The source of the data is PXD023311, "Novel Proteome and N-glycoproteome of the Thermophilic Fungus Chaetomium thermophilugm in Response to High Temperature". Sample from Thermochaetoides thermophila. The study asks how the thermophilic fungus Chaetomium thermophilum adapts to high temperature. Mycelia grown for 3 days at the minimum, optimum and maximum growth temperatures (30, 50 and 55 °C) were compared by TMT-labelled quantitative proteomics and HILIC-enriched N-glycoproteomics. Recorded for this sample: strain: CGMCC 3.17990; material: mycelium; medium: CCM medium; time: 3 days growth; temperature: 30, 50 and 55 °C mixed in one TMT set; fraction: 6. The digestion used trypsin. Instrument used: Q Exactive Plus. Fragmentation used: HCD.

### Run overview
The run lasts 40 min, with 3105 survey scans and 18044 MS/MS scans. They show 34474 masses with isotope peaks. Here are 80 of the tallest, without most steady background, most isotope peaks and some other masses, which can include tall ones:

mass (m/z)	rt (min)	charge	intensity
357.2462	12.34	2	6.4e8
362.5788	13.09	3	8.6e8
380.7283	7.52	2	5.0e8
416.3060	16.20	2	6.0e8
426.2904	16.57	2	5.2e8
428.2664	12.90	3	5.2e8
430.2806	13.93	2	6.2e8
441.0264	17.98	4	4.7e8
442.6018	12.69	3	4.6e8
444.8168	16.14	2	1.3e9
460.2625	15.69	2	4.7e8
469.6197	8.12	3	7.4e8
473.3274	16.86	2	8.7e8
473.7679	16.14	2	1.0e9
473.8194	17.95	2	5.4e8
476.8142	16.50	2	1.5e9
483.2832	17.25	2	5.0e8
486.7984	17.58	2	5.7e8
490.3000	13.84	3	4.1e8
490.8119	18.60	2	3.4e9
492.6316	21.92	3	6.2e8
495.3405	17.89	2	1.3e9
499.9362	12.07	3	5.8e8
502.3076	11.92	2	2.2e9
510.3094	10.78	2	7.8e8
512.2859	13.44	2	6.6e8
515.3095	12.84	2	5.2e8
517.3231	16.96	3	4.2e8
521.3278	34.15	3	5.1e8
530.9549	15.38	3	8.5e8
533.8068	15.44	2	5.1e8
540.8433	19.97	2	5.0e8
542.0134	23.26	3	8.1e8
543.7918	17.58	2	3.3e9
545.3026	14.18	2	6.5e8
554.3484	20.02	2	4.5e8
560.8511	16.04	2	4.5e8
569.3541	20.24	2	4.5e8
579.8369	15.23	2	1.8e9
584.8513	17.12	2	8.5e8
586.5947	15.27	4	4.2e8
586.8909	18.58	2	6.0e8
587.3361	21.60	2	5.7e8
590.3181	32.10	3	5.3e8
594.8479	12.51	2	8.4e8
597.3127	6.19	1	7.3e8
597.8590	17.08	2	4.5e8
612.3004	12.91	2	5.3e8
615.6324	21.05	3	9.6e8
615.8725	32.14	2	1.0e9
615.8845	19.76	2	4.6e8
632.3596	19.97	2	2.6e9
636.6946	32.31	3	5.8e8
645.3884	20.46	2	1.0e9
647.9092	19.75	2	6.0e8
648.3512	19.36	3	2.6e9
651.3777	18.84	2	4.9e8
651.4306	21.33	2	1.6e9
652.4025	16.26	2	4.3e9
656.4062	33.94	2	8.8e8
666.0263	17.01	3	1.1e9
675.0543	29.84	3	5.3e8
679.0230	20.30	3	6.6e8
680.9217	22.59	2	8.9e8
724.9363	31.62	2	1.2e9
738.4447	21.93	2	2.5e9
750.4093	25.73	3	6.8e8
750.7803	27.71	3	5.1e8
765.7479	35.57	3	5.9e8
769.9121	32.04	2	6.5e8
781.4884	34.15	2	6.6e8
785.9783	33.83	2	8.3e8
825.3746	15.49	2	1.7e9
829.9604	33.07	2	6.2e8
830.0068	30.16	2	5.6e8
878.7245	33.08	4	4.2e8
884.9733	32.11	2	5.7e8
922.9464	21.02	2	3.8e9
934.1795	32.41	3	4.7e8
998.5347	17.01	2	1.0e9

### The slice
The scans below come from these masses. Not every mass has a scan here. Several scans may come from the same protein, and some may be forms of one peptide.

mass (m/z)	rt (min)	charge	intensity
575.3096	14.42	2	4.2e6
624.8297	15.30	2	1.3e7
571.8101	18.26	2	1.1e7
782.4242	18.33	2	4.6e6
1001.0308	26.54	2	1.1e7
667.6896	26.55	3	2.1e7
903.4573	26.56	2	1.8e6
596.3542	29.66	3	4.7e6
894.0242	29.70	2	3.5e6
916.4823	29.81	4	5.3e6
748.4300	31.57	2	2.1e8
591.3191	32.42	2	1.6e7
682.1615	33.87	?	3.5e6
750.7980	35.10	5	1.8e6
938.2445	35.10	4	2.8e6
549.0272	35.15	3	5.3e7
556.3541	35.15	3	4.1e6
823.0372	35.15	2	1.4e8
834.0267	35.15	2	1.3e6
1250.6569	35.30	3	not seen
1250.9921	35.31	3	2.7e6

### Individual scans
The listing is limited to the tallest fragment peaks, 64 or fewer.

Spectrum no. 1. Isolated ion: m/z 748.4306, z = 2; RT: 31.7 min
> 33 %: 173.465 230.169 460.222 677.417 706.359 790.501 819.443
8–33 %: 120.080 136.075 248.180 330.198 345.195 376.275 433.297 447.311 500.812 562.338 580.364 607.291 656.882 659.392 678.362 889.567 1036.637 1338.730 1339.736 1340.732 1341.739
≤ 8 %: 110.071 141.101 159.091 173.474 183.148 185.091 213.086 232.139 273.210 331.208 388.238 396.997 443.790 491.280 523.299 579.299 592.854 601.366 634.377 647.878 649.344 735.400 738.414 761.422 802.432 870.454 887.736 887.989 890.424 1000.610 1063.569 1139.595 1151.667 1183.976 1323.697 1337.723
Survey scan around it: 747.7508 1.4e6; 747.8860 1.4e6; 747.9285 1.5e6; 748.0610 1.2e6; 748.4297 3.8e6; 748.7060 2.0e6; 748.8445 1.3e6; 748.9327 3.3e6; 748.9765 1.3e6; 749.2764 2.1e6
Fragment ions:
y1 +K(tmt): 376.275
y2 +G: 433.297
y3 +F: 580.364
y4 +P: 677.417
y5 +L: 790.501
y6 +V: 889.567
y7 +F: 1036.637
y8 +D: 1151.667
b1 +(tmt)-D: 345.195
b2 +D: 460.222
b3 +F: 607.291
b4 +V: 706.359
b5 +L: 819.443
b7 +PF: 1063.569
a3: 579.299
a4: 678.362
F immonium: 120.080
intact tag: 230.169
Putative IDs:
#1 (tmt)-DDFVLPFGK(tmt) | 0.99
Source protein: Pyruvate dehydrogenase E1 component subunit beta, mitochondrial (CTHT_0006350, G0RYE0, Chaetomium thermophilum)

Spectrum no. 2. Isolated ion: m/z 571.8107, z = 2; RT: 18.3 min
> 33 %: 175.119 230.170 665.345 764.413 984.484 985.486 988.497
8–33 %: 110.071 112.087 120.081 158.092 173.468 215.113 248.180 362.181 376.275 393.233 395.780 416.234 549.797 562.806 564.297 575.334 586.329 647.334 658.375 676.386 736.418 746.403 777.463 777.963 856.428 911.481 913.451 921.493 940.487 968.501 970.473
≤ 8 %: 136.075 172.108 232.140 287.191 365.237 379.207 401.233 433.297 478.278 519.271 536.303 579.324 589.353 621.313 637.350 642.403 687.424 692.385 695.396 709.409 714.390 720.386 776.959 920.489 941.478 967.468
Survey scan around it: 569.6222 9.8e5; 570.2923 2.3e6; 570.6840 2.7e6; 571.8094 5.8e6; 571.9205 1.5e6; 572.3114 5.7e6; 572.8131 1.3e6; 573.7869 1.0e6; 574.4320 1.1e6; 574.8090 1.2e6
Fragment ions:
y1 +R: 175.119
y2 +G: 232.140
y3 +F: 379.207
y4 +V: 478.278
y5 +T: 579.324
y8 +GGY: 856.428
b1 +(tmt)-G: 287.191
b3 +GG: 401.233
b4 +Y: 564.297
b5 +T: 665.345
b6 +V: 764.413
b7 +F: 911.481
b8 +G: 968.501
y1-NH3: 158.092
y2-NH3: 215.113
y3-NH3: 362.181
b5-H2O: 647.334
b6-H2O: 746.403
a4: 536.303
a5: 637.350
a6: 736.418
p-H2O^2+: 562.806
R-NH3 immonium: 112.087
F immonium: 120.081
Y immonium: 136.075
intact tag: 230.170
Putative IDs:
#1 (tmt)-GGGYTVFGR | 0.99
Source protein: D-arabinono-1,4-lactone oxidase (CTHT_0014270, G0S1N8, Chaetomium thermophilum)

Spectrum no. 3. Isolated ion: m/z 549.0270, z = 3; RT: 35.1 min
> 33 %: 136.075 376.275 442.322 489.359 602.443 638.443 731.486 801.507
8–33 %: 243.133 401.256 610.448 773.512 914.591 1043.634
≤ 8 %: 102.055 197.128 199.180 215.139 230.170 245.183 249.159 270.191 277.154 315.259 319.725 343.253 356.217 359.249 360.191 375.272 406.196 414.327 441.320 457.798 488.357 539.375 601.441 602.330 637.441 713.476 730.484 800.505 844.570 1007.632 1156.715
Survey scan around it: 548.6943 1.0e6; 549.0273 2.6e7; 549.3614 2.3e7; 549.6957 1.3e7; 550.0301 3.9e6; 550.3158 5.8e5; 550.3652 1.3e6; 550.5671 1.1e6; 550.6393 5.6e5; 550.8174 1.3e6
Fragment ions:
y1 +K(tmt): 376.275
y2 +L: 489.359
y2^2+: 245.183
y3 +L: 602.443
y4 +E: 731.486
y5 +I: 844.570
y6 +Y: 1007.632
b1 +(tmt)-L: 343.253
b2 +V: 442.322
b3 +P: 539.375
b4 +V: 638.443
b5 +Y: 801.507
b6 +I: 914.591
b7 +E: 1043.634
b8 +L: 1156.715
y1-NH3: 359.249
y4-H2O: 713.476
a1: 315.259
a2: 414.327
a4: 610.448
a5: 773.512
internal-VP: 197.128
internal-IE-CO: 215.139
internal-IE: 243.133
internal-YI-CO: 249.159
internal-YI: 277.154
internal-IEL: 356.217
internal-PVY: 360.191
internal-YIE: 406.196
E immonium: 102.055
Y immonium: 136.075
intact tag: 230.170
Putative IDs:
#1 (tmt)-LVPVYIELLK(tmt) | 0.99
Source protein: 5-methyltetrahydropteroyltriglutamate--homocysteine S-methyltransferase (CTHT_0023250, G0S4R4, Chaetomium thermophilum)

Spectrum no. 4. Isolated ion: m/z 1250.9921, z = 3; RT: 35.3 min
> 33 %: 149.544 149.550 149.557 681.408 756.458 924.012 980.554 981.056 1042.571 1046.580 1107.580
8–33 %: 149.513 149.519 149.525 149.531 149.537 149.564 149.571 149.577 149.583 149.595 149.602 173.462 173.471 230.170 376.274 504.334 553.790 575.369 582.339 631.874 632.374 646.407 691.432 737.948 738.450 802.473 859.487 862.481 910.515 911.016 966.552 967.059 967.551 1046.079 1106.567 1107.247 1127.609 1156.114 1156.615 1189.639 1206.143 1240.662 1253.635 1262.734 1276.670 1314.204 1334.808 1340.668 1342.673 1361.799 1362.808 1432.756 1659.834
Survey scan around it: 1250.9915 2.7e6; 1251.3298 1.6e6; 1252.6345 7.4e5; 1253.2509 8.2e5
Fragment ions:
y1 +K(tmt): 376.274
y2 +Q: 504.334
y3 +A: 575.369
y4 +A: 646.407
y6 +SE: 862.481
y8 +PM(ox): 1106.567
y8^2+: 553.790
y9 +F: 1253.635
y10 +S: 1340.668
y13 +YGV: 1659.834
b5: 756.458
b7 +PN: 967.551
b9^2+ +PV: 582.339
b10 +V: 1262.734
b10^2+: 631.874
b11 +V: 1361.799
b11^2+: 681.408
b12^2+ +L: 737.948
b13^2+ +E: 802.473
b14^2+ +N: 859.487
b15^2+ +E: 924.012
b16^2+ +L: 980.554
b17^2+ +M: 1046.079
b18^2+ +Y: 1127.609
b19^2+ +G: 1156.114
y8-CH4SO: 1042.571
y9-CH4SO: 1189.639
y10-CH4SO: 1276.670
y12-CH4SO: 1432.756
b5-H2O: 738.450
b8-H2O: 1046.580
b21-NH3^2+: 1240.662
intact tag: 230.170
b10^2+ 13C: 632.374
b16^2+ 13C: 981.056
y8 13C: 1107.580
b19^2+ 13C: 1156.615
b11 13C: 1362.808
Putative IDs:
#1 (tmt)-AAIRDPNPVVVLENELMYGVSFPM(ox)SEAAQK(tmt) selected as M+1 | 0.99
Source protein: Pyruvate dehydrogenase E1 component subunit beta, mitochondrial (CTHT_0006350, G0RYE0, Chaetomium thermophilum)

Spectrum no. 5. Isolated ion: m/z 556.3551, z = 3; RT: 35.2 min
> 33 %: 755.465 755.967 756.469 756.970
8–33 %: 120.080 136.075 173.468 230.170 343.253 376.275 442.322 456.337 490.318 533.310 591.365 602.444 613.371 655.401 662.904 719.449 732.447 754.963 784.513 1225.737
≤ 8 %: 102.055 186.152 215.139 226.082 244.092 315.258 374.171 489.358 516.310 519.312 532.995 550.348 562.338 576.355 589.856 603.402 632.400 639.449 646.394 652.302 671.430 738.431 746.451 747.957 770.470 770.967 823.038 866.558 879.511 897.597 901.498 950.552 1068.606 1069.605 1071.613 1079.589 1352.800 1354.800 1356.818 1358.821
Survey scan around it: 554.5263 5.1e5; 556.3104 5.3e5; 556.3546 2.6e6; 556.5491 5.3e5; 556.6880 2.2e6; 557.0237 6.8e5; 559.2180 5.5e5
Relative to scan 3, this peptide measures about 21.98 Da heavier. Recurring here: scan 3's b1, b2, y1, y2 and y3. Moved by the same mass: scan 3's y5 to 866.558.
Fragment ions:
y1 +K(tmt): 376.275
y2 +L: 489.358
y3 +L: 602.444
y5 +IE(na): 866.558
y8 +PVY: 1225.737
y8^2+: 613.371
y9^2+ +V: 662.904
b1 +(tmt)-L: 343.253
b2 +V: 442.322
a1: 315.258
p-H2O^3+: 550.348
Y immonium: 136.075
intact tag: 230.170
Putative IDs:
#1 (tmt)-LVPVYIELLK(tmt) and a sodium ion in place of a proton (+21.982 Da), position not fixed by the fragments | 0.90
Source protein: 5-methyltetrahydropteroyltriglutamate--homocysteine S-methyltransferase (CTHT_0023250, G0S4R4, Chaetomium thermophilum)

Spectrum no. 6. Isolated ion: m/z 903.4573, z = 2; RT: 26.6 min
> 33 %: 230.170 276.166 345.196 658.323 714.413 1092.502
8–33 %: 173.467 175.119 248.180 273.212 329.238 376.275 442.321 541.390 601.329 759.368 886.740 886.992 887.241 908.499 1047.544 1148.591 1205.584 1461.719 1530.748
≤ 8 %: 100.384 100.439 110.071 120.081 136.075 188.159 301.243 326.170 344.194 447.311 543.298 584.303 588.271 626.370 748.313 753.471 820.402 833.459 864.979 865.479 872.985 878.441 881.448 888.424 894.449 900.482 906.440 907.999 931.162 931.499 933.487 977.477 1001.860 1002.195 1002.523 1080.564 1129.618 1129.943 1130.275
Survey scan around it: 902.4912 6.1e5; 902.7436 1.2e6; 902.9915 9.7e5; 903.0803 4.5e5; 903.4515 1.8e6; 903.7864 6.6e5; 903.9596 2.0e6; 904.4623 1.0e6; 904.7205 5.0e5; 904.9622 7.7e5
Fragment ions:
y1 +R: 175.119
y2 +T: 276.166
y5 +PLD: 601.329
y6 +I: 714.413
y8 +AD: 900.482
y9 +F: 1047.544
y10 +T: 1148.591
y13 +PTD: 1461.719
b1 +(tmt)-D: 345.196
b3 +PT: 543.298
b4 +D: 658.323
b5 +T: 759.368
b6 +F: 906.440
b7 +A: 977.477
b8 +D: 1092.502
b9 +I: 1205.584
b12 +PLD: 1530.748
y5-NH3: 584.303
b6-H2O: 888.424
a6: 878.441
p-H2O^2+: 894.449
internal-DIP: 326.170
F immonium: 120.081
intact tag: 230.170
Putative IDs:
#1 (tmt)-DPTDTFADIPLDTR | 0.99
Source protein: Small ribosomal subunit protein mS35 mitochondrial conserved domain-containing protein (CTHT_0045060, G0S998, Chaetomium thermophilum)

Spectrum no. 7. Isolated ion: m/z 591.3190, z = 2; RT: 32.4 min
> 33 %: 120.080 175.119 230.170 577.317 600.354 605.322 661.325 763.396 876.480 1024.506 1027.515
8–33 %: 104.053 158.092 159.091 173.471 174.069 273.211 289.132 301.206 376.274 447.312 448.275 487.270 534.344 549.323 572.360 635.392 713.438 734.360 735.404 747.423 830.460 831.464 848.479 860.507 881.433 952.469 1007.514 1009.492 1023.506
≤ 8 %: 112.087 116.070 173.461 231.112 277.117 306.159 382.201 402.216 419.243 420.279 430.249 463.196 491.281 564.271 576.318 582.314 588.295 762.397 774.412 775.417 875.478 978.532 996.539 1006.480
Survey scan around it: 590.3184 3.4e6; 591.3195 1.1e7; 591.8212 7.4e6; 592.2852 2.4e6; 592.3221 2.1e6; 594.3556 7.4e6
Fragment ions:
y1 +R: 175.119
y2 +M: 306.159
y3 +L: 419.243
y4 +W: 605.322
y5 +E: 734.360
y6 +F: 881.433
b1 +(tmt)-A: 301.206
b2 +F: 448.275
b3 +E: 577.317
b4 +W: 763.396
b5 +L: 876.480
b6 +M: 1007.514
y1-NH3: 158.092
y2-NH3: 289.132
y3-NH3: 402.216
y4-NH3: 588.295
a1: 273.211
a2: 420.279
a3: 549.323
a4: 735.404
a5: 848.479
p-H2O^2+: 582.314
internal-FE: 277.117
internal-FEW: 463.196
M immonium: 104.053
R-NH3 immonium: 112.087
F immonium: 120.080
W immonium: 159.091
intact tag: 230.170
Putative IDs:
#1 (tmt)-AFEWLMR | 0.99
Source protein: D-arabinono-1,4-lactone oxidase (CTHT_0014270, G0S1N8, Chaetomium thermophilum)
Probably co-isolated: (tmt)-EAGLLFFETSAK(tmt) (3+, m/z 591.01): y1 376.274, b2 430.249, y2 447.312, b3 487.270, y3 534.344, b4 600.354, y4 635.392, b5 713.438, b6 860.507

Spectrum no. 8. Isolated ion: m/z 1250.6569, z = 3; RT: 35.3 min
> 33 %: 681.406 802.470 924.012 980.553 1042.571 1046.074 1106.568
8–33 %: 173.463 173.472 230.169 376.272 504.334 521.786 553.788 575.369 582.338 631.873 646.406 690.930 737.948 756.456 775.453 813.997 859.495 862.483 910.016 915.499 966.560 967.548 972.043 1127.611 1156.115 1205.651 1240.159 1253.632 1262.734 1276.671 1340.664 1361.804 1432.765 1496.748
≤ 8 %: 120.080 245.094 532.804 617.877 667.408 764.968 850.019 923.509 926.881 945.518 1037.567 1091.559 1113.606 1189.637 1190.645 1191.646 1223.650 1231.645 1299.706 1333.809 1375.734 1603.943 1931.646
Fragment ions:
y1 +K(tmt): 376.272
y2 +Q: 504.334
y3 +A: 575.369
y4 +A: 646.406
y5 +E: 775.453
y6 +S: 862.483
y8 +PM(ox): 1106.568
y8^2+: 553.788
y9 +F: 1253.632
y10 +S: 1340.664
y12 +GV: 1496.748
b5: 756.456
b7 +PN: 967.548
b8^2+ +P: 532.804
b9^2+ +V: 582.338
b10 +V: 1262.734
b10^2+: 631.873
b11 +V: 1361.804
b11^2+: 681.406
b12^2+ +L: 737.948
b13 +E: 1603.943
b13^2+: 802.470
b14^2+ +N: 859.495
b15^2+ +E: 924.012
b16^2+ +L: 980.553
b17^2+ +M: 1046.074
b18^2+ +Y: 1127.611
b19^2+ +G: 1156.115
b20^2+ +V: 1205.651
y7-CH4SO: 945.518
y8-CH4SO: 1042.571
y8-CH4SO^2+: 521.786
y9-CH4SO: 1189.637
y10-CH4SO: 1276.671
y11-CH4SO: 1375.734
y12-CH4SO: 1432.765
b15-NH3^2+: 915.499
b16-NH3^2+: 972.043
b17-NH3^2+: 1037.567
b21-H2O^2+: 1240.159
a11: 1333.809
internal-PM(ox): 245.094
F immonium: 120.080
intact tag: 230.169
y9-CH4SO 13C: 1190.645
y9-CH4SO 13C2: 1191.646
Putative IDs:
#1 (tmt)-AAIRDPNPVVVLENELMYGVSFPM(ox)SEAAQK(tmt) | 0.99
Source protein: Pyruvate dehydrogenase E1 component subunit beta, mitochondrial (CTHT_0006350, G0RYE0, Chaetomium thermophilum)

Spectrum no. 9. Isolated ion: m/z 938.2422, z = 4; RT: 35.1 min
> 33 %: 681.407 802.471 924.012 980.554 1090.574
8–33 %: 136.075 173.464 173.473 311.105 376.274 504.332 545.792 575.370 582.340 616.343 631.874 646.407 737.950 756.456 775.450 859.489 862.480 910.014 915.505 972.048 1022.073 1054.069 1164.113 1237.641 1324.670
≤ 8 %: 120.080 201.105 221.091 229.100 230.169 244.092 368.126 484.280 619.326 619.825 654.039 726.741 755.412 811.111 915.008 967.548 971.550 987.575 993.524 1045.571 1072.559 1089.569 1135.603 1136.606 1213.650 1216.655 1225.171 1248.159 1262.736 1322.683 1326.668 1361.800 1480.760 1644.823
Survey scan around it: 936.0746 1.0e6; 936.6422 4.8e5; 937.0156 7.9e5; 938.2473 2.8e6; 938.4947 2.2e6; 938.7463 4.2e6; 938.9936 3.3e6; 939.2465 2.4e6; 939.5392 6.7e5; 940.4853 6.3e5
The same neutral mass as scan 8, at another charge and at about the same time. A modification may sit on another residue here, which would move the fragments between the two sites. Shared peaks include scan 8's b15^2+, b16^2+, y1, y2, y3, y4, y5 and y6.
Fragment ions:
y1 +K(tmt): 376.274
y2 +Q: 504.332
y3 +A: 575.370
y4 +A: 646.407
y5 +E: 775.450
y6 +S: 862.480
y7 +M: 993.524
y8 +P: 1090.574
y8^2+: 545.792
y9 +F: 1237.641
y9^2+: 619.326
y10 +S: 1324.670
y12 +GV: 1480.760
b5: 756.456
b7 +PN: 967.548
b7^2+: 484.280
b9^2+ +PV: 582.340
b10 +V: 1262.736
b10^2+: 631.874
b11 +V: 1361.800
b11^2+: 681.407
b12^2+ +L: 737.950
b13^2+ +E: 802.471
b14^2+ +N: 859.489
b15^2+ +E: 924.012
b16^2+ +L: 980.554
b17^2+ +M(ox): 1054.069
b18^2+ +Y: 1135.603
b19^2+ +G: 1164.113
b20^2+ +V: 1213.650
y8-H2O: 1072.559
b15-H2O^2+: 915.008
b15-NH3^2+: 915.505
b16-H2O^2+: 971.550
b16-NH3^2+: 972.048
b21-H2O^2+: 1248.159
internal-PM-CO: 201.105
internal-YG: 221.091
internal-PM: 229.100
internal-EN: 244.092
internal-M(ox)Y: 311.105
internal-M(ox)YG: 368.126
F immonium: 120.080
Y immonium: 136.075
intact tag: 230.169
y9^2+ 13C: 619.825
Putative IDs:
#1 (tmt)-AAIRDPNPVVVLENELM(ox)YGVSFPMSEAAQK(tmt) | 0.99
Source protein: Pyruvate dehydrogenase E1 component subunit beta, mitochondrial (CTHT_0006350, G0RYE0, Chaetomium thermophilum)

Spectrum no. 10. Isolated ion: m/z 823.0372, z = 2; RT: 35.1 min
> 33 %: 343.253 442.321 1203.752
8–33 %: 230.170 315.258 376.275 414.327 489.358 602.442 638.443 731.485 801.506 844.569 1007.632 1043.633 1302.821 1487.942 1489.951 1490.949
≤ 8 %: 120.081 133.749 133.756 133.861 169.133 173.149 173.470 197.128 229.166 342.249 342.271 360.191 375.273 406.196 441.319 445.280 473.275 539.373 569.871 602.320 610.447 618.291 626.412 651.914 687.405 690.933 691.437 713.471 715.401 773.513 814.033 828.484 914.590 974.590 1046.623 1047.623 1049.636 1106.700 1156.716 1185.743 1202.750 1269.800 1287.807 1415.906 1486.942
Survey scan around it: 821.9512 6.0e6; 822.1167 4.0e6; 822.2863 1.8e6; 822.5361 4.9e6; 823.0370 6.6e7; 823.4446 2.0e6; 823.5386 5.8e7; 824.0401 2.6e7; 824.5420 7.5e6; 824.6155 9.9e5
Same neutral mass as scan 3, in a different charge state and at about the same time. Recurring here: scan 3's b7, b8, y1, y2, y3, y4, y5 and y6.
Fragment ions:
y1 +K(tmt): 376.275
y2 +L: 489.358
y3 +L: 602.442
y4 +E: 731.485
y5 +I: 844.569
y6 +Y: 1007.632
y7 +V: 1106.700
y8 +P: 1203.752
y9 +V: 1302.821
y9^2+: 651.914
b1 +(tmt)-L: 343.253
b2 +V: 442.321
b3 +P: 539.373
b4 +V: 638.443
b5 +Y: 801.506
b6 +I: 914.590
b7 +E: 1043.633
b8 +L: 1156.716
b9 +L: 1269.800
y4-H2O: 713.471
y8-H2O: 1185.743
a1: 315.258
a2: 414.327
a4: 610.447
a5: 773.513
p-H2O^2+: 814.033
internal-VP-CO: 169.133
internal-VP: 197.128
internal-PVY: 360.191
internal-YIE: 406.196
internal-PVYI: 473.275
internal-PVYIE: 602.320
internal-PVYIEL: 715.401
intact tag: 230.170
Putative IDs:
#1 (tmt)-LVPVYIELLK(tmt) | 0.99
Source protein: 5-methyltetrahydropteroyltriglutamate--homocysteine S-methyltransferase (CTHT_0023250, G0S4R4, Chaetomium thermophilum)

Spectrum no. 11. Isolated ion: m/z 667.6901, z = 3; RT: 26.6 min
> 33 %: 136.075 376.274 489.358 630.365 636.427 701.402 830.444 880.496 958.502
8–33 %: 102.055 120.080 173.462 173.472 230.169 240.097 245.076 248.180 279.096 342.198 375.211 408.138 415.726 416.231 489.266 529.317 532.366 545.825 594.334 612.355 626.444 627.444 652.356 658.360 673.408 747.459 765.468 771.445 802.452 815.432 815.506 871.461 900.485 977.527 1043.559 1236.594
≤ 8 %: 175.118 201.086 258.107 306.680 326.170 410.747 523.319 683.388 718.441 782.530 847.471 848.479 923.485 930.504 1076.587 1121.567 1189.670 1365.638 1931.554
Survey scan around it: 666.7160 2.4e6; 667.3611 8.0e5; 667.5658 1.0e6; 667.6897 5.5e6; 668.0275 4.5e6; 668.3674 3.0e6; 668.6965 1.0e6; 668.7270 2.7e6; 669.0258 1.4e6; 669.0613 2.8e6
Fragment ions:
y1 +K(tmt): 376.274
y2 +I: 489.358
y3 +F: 636.427
y4 +E: 765.468
y5 +D: 880.496
y6 +Y: 1043.559
b2 +(tmt)-GE: 416.231
b3 +I: 529.317
b4 +T: 630.365
b5 +A: 701.402
b6 +E: 830.444
b7 +Q: 958.502
b8 +Y: 1121.567
b9 +D: 1236.594
b10 +E: 1365.638
y4-H2O: 747.459
b4-H2O: 612.355
b5-H2O: 683.388
a5: 673.408
a6: 802.452
a7: 930.504
internal-AE: 201.086
internal-EQ-H2O: 240.097
internal-DE: 245.076
internal-EQ: 258.107
internal-YD: 279.096
internal-YDE: 408.138
E immonium: 102.055
F immonium: 120.080
Y immonium: 136.075
intact tag: 230.169
Putative IDs:
#1 (tmt)-GEITAEQYDEFIK(tmt) | 0.99
Source protein: 5-methyltetrahydropteroyltriglutamate--homocysteine S-methyltransferase (CTHT_0023250, G0S4R4, Chaetomium thermophilum)

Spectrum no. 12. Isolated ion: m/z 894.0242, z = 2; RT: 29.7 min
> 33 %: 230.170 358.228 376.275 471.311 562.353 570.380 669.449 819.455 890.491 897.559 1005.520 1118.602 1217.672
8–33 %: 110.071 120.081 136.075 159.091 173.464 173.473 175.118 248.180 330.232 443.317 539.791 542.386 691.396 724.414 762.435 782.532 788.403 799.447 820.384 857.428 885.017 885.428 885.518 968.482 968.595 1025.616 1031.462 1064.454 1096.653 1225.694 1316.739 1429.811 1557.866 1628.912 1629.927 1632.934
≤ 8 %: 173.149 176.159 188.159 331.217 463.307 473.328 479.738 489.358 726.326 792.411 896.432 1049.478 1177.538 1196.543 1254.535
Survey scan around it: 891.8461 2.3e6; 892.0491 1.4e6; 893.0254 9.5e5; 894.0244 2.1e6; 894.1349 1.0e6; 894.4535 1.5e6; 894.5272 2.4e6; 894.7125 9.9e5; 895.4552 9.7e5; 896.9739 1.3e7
Fragment ions:
y1 +K(tmt): 376.275
y2 +W: 562.353
y3 +E: 691.396
y4 +A: 762.435
y5 +G: 819.455
y6 +A: 890.491
y7 +D: 1005.520
y8 +L: 1118.602
y9 +V: 1217.672
y10 +V: 1316.739
y11 +L: 1429.811
b1 +(tmt)-Q: 358.228
b2 +L: 471.311
b3 +V: 570.380
b4 +V: 669.449
b5 +L: 782.532
b6 +D: 897.559
b7 +A: 968.595
b8 +G: 1025.616
b9 +A: 1096.653
b10 +E: 1225.694
a1: 330.232
a2: 443.317
a3: 542.386
p-H2O^2+: 885.017
p-NH3^2+: 885.518
W immonium: 159.091
intact tag: 230.170
Putative IDs:
#1 (tmt)-QLVVLDAGAEWK(tmt) | 0.99
Source protein: Xaa-Pro aminopeptidase (CTHT_0024740, G0S5L9, Chaetomium thermophilum)

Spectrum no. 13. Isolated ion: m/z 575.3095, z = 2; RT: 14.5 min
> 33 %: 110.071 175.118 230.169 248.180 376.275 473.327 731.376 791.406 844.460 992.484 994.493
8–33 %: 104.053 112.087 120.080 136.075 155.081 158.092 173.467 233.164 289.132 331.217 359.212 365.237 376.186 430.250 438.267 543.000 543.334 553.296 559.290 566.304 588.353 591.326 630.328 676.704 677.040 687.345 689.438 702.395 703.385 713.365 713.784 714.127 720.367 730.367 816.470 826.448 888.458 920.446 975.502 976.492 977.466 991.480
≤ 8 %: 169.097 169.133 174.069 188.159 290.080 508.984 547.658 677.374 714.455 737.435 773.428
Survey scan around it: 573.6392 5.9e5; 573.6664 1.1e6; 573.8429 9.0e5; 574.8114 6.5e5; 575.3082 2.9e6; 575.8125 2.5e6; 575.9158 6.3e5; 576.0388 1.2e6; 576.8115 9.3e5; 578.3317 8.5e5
Fragment ions:
y1 +R: 175.118
y5: 591.326
y6 +E: 720.367
y7 +A: 791.406
b1 +(tmt)-E: 359.212
b2 +A: 430.250
b3 +E: 559.290
b4 +A: 630.328
b5 +T: 731.376
b6 +L: 844.460
b7 +M: 975.502
y1-NH3: 158.092
y2-NH3: 289.132
b5-H2O: 713.365
b6-H2O: 826.448
a1: 331.217
a5: 703.385
p-H2O^2+: 566.304
M immonium: 104.053
R-NH3 immonium: 112.087
intact tag: 230.169
Putative IDs:
#1 (tmt)-EAEATLMR | 0.99
Source protein: RNA polymerase II transcription factor B subunit 3 (CTHT_0060790, G0SF48, Chaetomium thermophilum)

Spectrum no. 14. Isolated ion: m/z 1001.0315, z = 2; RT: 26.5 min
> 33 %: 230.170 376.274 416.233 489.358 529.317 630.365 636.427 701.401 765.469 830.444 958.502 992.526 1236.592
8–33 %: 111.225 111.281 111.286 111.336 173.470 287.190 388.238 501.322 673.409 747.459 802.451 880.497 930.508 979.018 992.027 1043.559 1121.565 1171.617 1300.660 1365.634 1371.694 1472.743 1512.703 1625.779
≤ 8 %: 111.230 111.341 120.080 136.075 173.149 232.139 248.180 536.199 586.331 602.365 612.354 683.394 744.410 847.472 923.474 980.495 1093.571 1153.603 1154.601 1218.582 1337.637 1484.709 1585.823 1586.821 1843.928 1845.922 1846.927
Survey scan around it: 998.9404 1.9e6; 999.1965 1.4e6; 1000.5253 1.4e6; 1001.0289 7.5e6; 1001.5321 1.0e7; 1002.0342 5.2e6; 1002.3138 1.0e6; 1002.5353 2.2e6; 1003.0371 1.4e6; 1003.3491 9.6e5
Same neutral mass as scan 11, at another charge and at about the same time. Recurring here: scan 11's b9, b10, y1, y2, y3, y4, y5 and y6.
Fragment ions:
y1 +K(tmt): 376.274
y2 +I: 489.358
y3 +F: 636.427
y4 +E: 765.469
y5 +D: 880.497
y6 +Y: 1043.559
y7 +Q: 1171.617
y8 +E: 1300.660
y9 +A: 1371.694
y10 +T: 1472.743
y11 +I: 1585.823
b1 +(tmt)-G: 287.190
b2 +E: 416.233
b3 +I: 529.317
b4 +T: 630.365
b5 +A: 701.401
b6 +E: 830.444
b7 +Q: 958.502
b8 +Y: 1121.565
b9 +D: 1236.592
b10 +E: 1365.634
b11 +F: 1512.703
b12 +I: 1625.779
y4-H2O: 747.459
y7-H2O: 1153.603
y7-NH3: 1154.601
b4-H2O: 612.354
b5-H2O: 683.394
b9-H2O: 1218.582
a2: 388.238
a3: 501.322
a4: 602.365
a5: 673.409
a6: 802.451
a7: 930.508
a8: 1093.571
a10: 1337.637
a11: 1484.709
p-H2O^2+: 992.027
p-NH3^2+: 992.526
internal-EQYD: 536.199
F immonium: 120.080
Y immonium: 136.075
intact tag: 230.170
y11 13C: 1586.821
Putative IDs:
#1 (tmt)-GEITAEQYDEFIK(tmt) | 0.99
Source protein: 5-methyltetrahydropteroyltriglutamate--homocysteine S-methyltransferase (CTHT_0023250, G0S4R4, Chaetomium thermophilum)

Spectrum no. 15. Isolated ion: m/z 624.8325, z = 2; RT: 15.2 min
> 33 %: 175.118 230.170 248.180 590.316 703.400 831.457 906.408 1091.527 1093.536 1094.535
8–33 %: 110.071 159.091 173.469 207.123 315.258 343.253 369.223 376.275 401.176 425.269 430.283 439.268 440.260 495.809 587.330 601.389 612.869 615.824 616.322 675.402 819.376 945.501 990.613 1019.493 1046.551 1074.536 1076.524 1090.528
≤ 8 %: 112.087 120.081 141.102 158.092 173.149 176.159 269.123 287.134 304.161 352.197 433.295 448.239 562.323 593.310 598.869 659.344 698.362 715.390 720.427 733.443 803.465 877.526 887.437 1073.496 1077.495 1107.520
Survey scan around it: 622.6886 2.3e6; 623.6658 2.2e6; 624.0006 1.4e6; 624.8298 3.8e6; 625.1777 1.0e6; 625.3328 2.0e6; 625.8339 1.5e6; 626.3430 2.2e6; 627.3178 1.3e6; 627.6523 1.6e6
Fragment ions:
y1 +R: 175.118
y2 +E: 304.161
y5 +LQN: 659.344
y6 +C(cam): 819.376
y7 +S: 906.408
b1 +(tmt)-L: 343.253
b2 +S: 430.283
b3 +C(cam): 590.316
b4 +L: 703.400
b5 +Q: 831.457
b6 +N: 945.501
b7 +E: 1074.536
y1-NH3: 158.092
y2-NH3: 287.134
y3-NH3: 401.176
a1: 315.258
a3: 562.323
a4: 675.402
a5: 803.465
a7: 1046.551
p-H2O^2+: 615.824
p-NH3^2+: 616.322
R-NH3 immonium: 112.087
intact tag: 230.170
Putative IDs:
#1 (tmt)-LSC(cam)LQNER | 0.99
Source protein: Xaa-Pro aminopeptidase (CTHT_0024740, G0S5L9, Chaetomium thermophilum)

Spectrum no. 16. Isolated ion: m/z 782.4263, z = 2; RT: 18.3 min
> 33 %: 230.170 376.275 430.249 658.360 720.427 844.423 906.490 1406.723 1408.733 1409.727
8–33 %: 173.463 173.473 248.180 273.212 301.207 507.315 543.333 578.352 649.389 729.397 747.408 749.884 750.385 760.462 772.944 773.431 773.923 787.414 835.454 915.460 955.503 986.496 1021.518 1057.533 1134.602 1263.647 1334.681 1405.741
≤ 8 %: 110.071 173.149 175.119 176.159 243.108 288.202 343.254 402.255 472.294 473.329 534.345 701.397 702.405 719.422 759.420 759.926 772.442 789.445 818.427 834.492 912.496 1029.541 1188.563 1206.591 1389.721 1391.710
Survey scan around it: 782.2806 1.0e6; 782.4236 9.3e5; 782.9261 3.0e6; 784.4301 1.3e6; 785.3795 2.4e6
Fragment ions:
y1 +K(tmt): 376.275
y2 +M: 507.315
y3 +A: 578.352
y4 +A: 649.389
y5 +A: 720.427
y6 +N(deam): 835.454
y7 +A: 906.490
y8 +D: 1021.518
y9 +L: 1134.602
y10 +E: 1263.647
b1 +(tmt)-A: 301.207
b2 +E: 430.249
b3 +L: 543.333
b4 +D: 658.360
b5 +A: 729.397
b6 +N(deam): 844.423
b7 +A: 915.460
b8 +A: 986.496
b9 +A: 1057.533
y6-NH3: 818.427
a1: 273.212
a2: 402.255
a5: 701.397
a9: 1029.541
intact tag: 230.170
Putative IDs:
#1 (tmt)-AELDAN(deam)AAAMK(tmt) | 0.99
Source protein: 5-methyltetrahydropteroyltriglutamate--homocysteine S-methyltransferase (CTHT_0023250, G0S4R4, Chaetomium thermophilum)

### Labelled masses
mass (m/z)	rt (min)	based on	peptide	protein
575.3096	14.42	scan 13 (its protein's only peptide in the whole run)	(tmt)-EAEATLMR	RNA polymerase II transcription factor B subunit 3 (G0SF48) (rests on one peptide)
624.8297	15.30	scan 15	(tmt)-LSC(cam)LQNER	Xaa-Pro aminopeptidase (G0S5L9)
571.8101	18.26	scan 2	(tmt)-GGGYTVFGR	D-arabinono-1,4-lactone oxidase (G0S1N8)
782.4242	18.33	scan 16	(tmt)-AELDAN(deam)AAAMK(tmt)	5-methyltetrahydropteroyltriglutamate--homocysteine S-methyltransferase (G0S4R4)
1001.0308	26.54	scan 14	(tmt)-GEITAEQYDEFIK(tmt)	5-methyltetrahydropteroyltriglutamate--homocysteine S-methyltransferase (G0S4R4)
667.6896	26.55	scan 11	(tmt)-GEITAEQYDEFIK(tmt)	5-methyltetrahydropteroyltriglutamate--homocysteine S-methyltransferase (G0S4R4)
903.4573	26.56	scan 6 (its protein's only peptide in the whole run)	(tmt)-DPTDTFADIPLDTR	Small ribosomal subunit protein mS35 mitochondrial conserved domain-containing protein (G0S998) (rests on one peptide)
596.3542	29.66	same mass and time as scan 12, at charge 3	(tmt)-QLVVLDAGAEWK(tmt)	Xaa-Pro aminopeptidase (G0S5L9)
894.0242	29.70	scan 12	(tmt)-QLVVLDAGAEWK(tmt)	Xaa-Pro aminopeptidase (G0S5L9)
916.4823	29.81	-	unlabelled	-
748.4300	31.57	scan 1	(tmt)-DDFVLPFGK(tmt)	CTHT_0006350
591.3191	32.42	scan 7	(tmt)-AFEWLMR	D-arabinono-1,4-lactone oxidase (G0S1N8)
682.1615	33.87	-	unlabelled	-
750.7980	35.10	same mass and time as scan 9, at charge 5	(tmt)-AAIRDPNPVVVLENELM(ox)YGVSFPMSEAAQK(tmt)	CTHT_0006350
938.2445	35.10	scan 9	(tmt)-AAIRDPNPVVVLENELM(ox)YGVSFPMSEAAQK(tmt)	CTHT_0006350
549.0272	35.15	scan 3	(tmt)-LVPVYIELLK(tmt)	5-methyltetrahydropteroyltriglutamate--homocysteine S-methyltransferase (G0S4R4)
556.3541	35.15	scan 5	(tmt)-LVPVYIELLK(tmt), carrying a sodium ion in place of a proton (+21.982 Da) at an undetermined site	5-methyltetrahydropteroyltriglutamate--homocysteine S-methyltransferase (G0S4R4)
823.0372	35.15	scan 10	(tmt)-LVPVYIELLK(tmt)	5-methyltetrahydropteroyltriglutamate--homocysteine S-methyltransferase (G0S4R4)
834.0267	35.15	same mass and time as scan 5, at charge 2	(tmt)-LVPVYIELLK(tmt) plus a sodium ion in place of a proton (+21.982 Da), site not determined	5-methyltetrahydropteroyltriglutamate--homocysteine S-methyltransferase (G0S4R4)
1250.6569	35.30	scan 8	(tmt)-AAIRDPNPVVVLENELMYGVSFPM(ox)SEAAQK(tmt)	CTHT_0006350
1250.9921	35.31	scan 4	(tmt)-AAIRDPNPVVVLENELMYGVSFPM(ox)SEAAQK(tmt) selected as M+1	CTHT_0006350

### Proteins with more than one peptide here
- Scans 1, 4, 8 and 9: 2 peptides of Pyruvate dehydrogenase E1 component subunit beta, mitochondrial (CTHT_0006350, G0RYE0, Chaetomium thermophilum). These scans cover residues 212-250 of its 382 residues.
- Scans 2 and 7: 2 peptides of D-arabinono-1,4-lactone oxidase (CTHT_0014270, G0S1N8, Chaetomium thermophilum). These scans cover residues 451-457 and 533-541 of its 543 residues.
- Scans 3, 5, 10, 11, 14 and 16: 3 peptides of 5-methyltetrahydropteroyltriglutamate--homocysteine S-methyltransferase (CTHT_0023250, G0S4R4, Chaetomium thermophilum). These scans cover residues 187-196, 379-389 and 460-472 of its 769 residues.
- Scans 12 and 15: 2 peptides of Xaa-Pro aminopeptidase (CTHT_0024740, G0S5L9, Chaetomium thermophilum). These scans cover residues 254-261 and 307-318 of its 604 residues.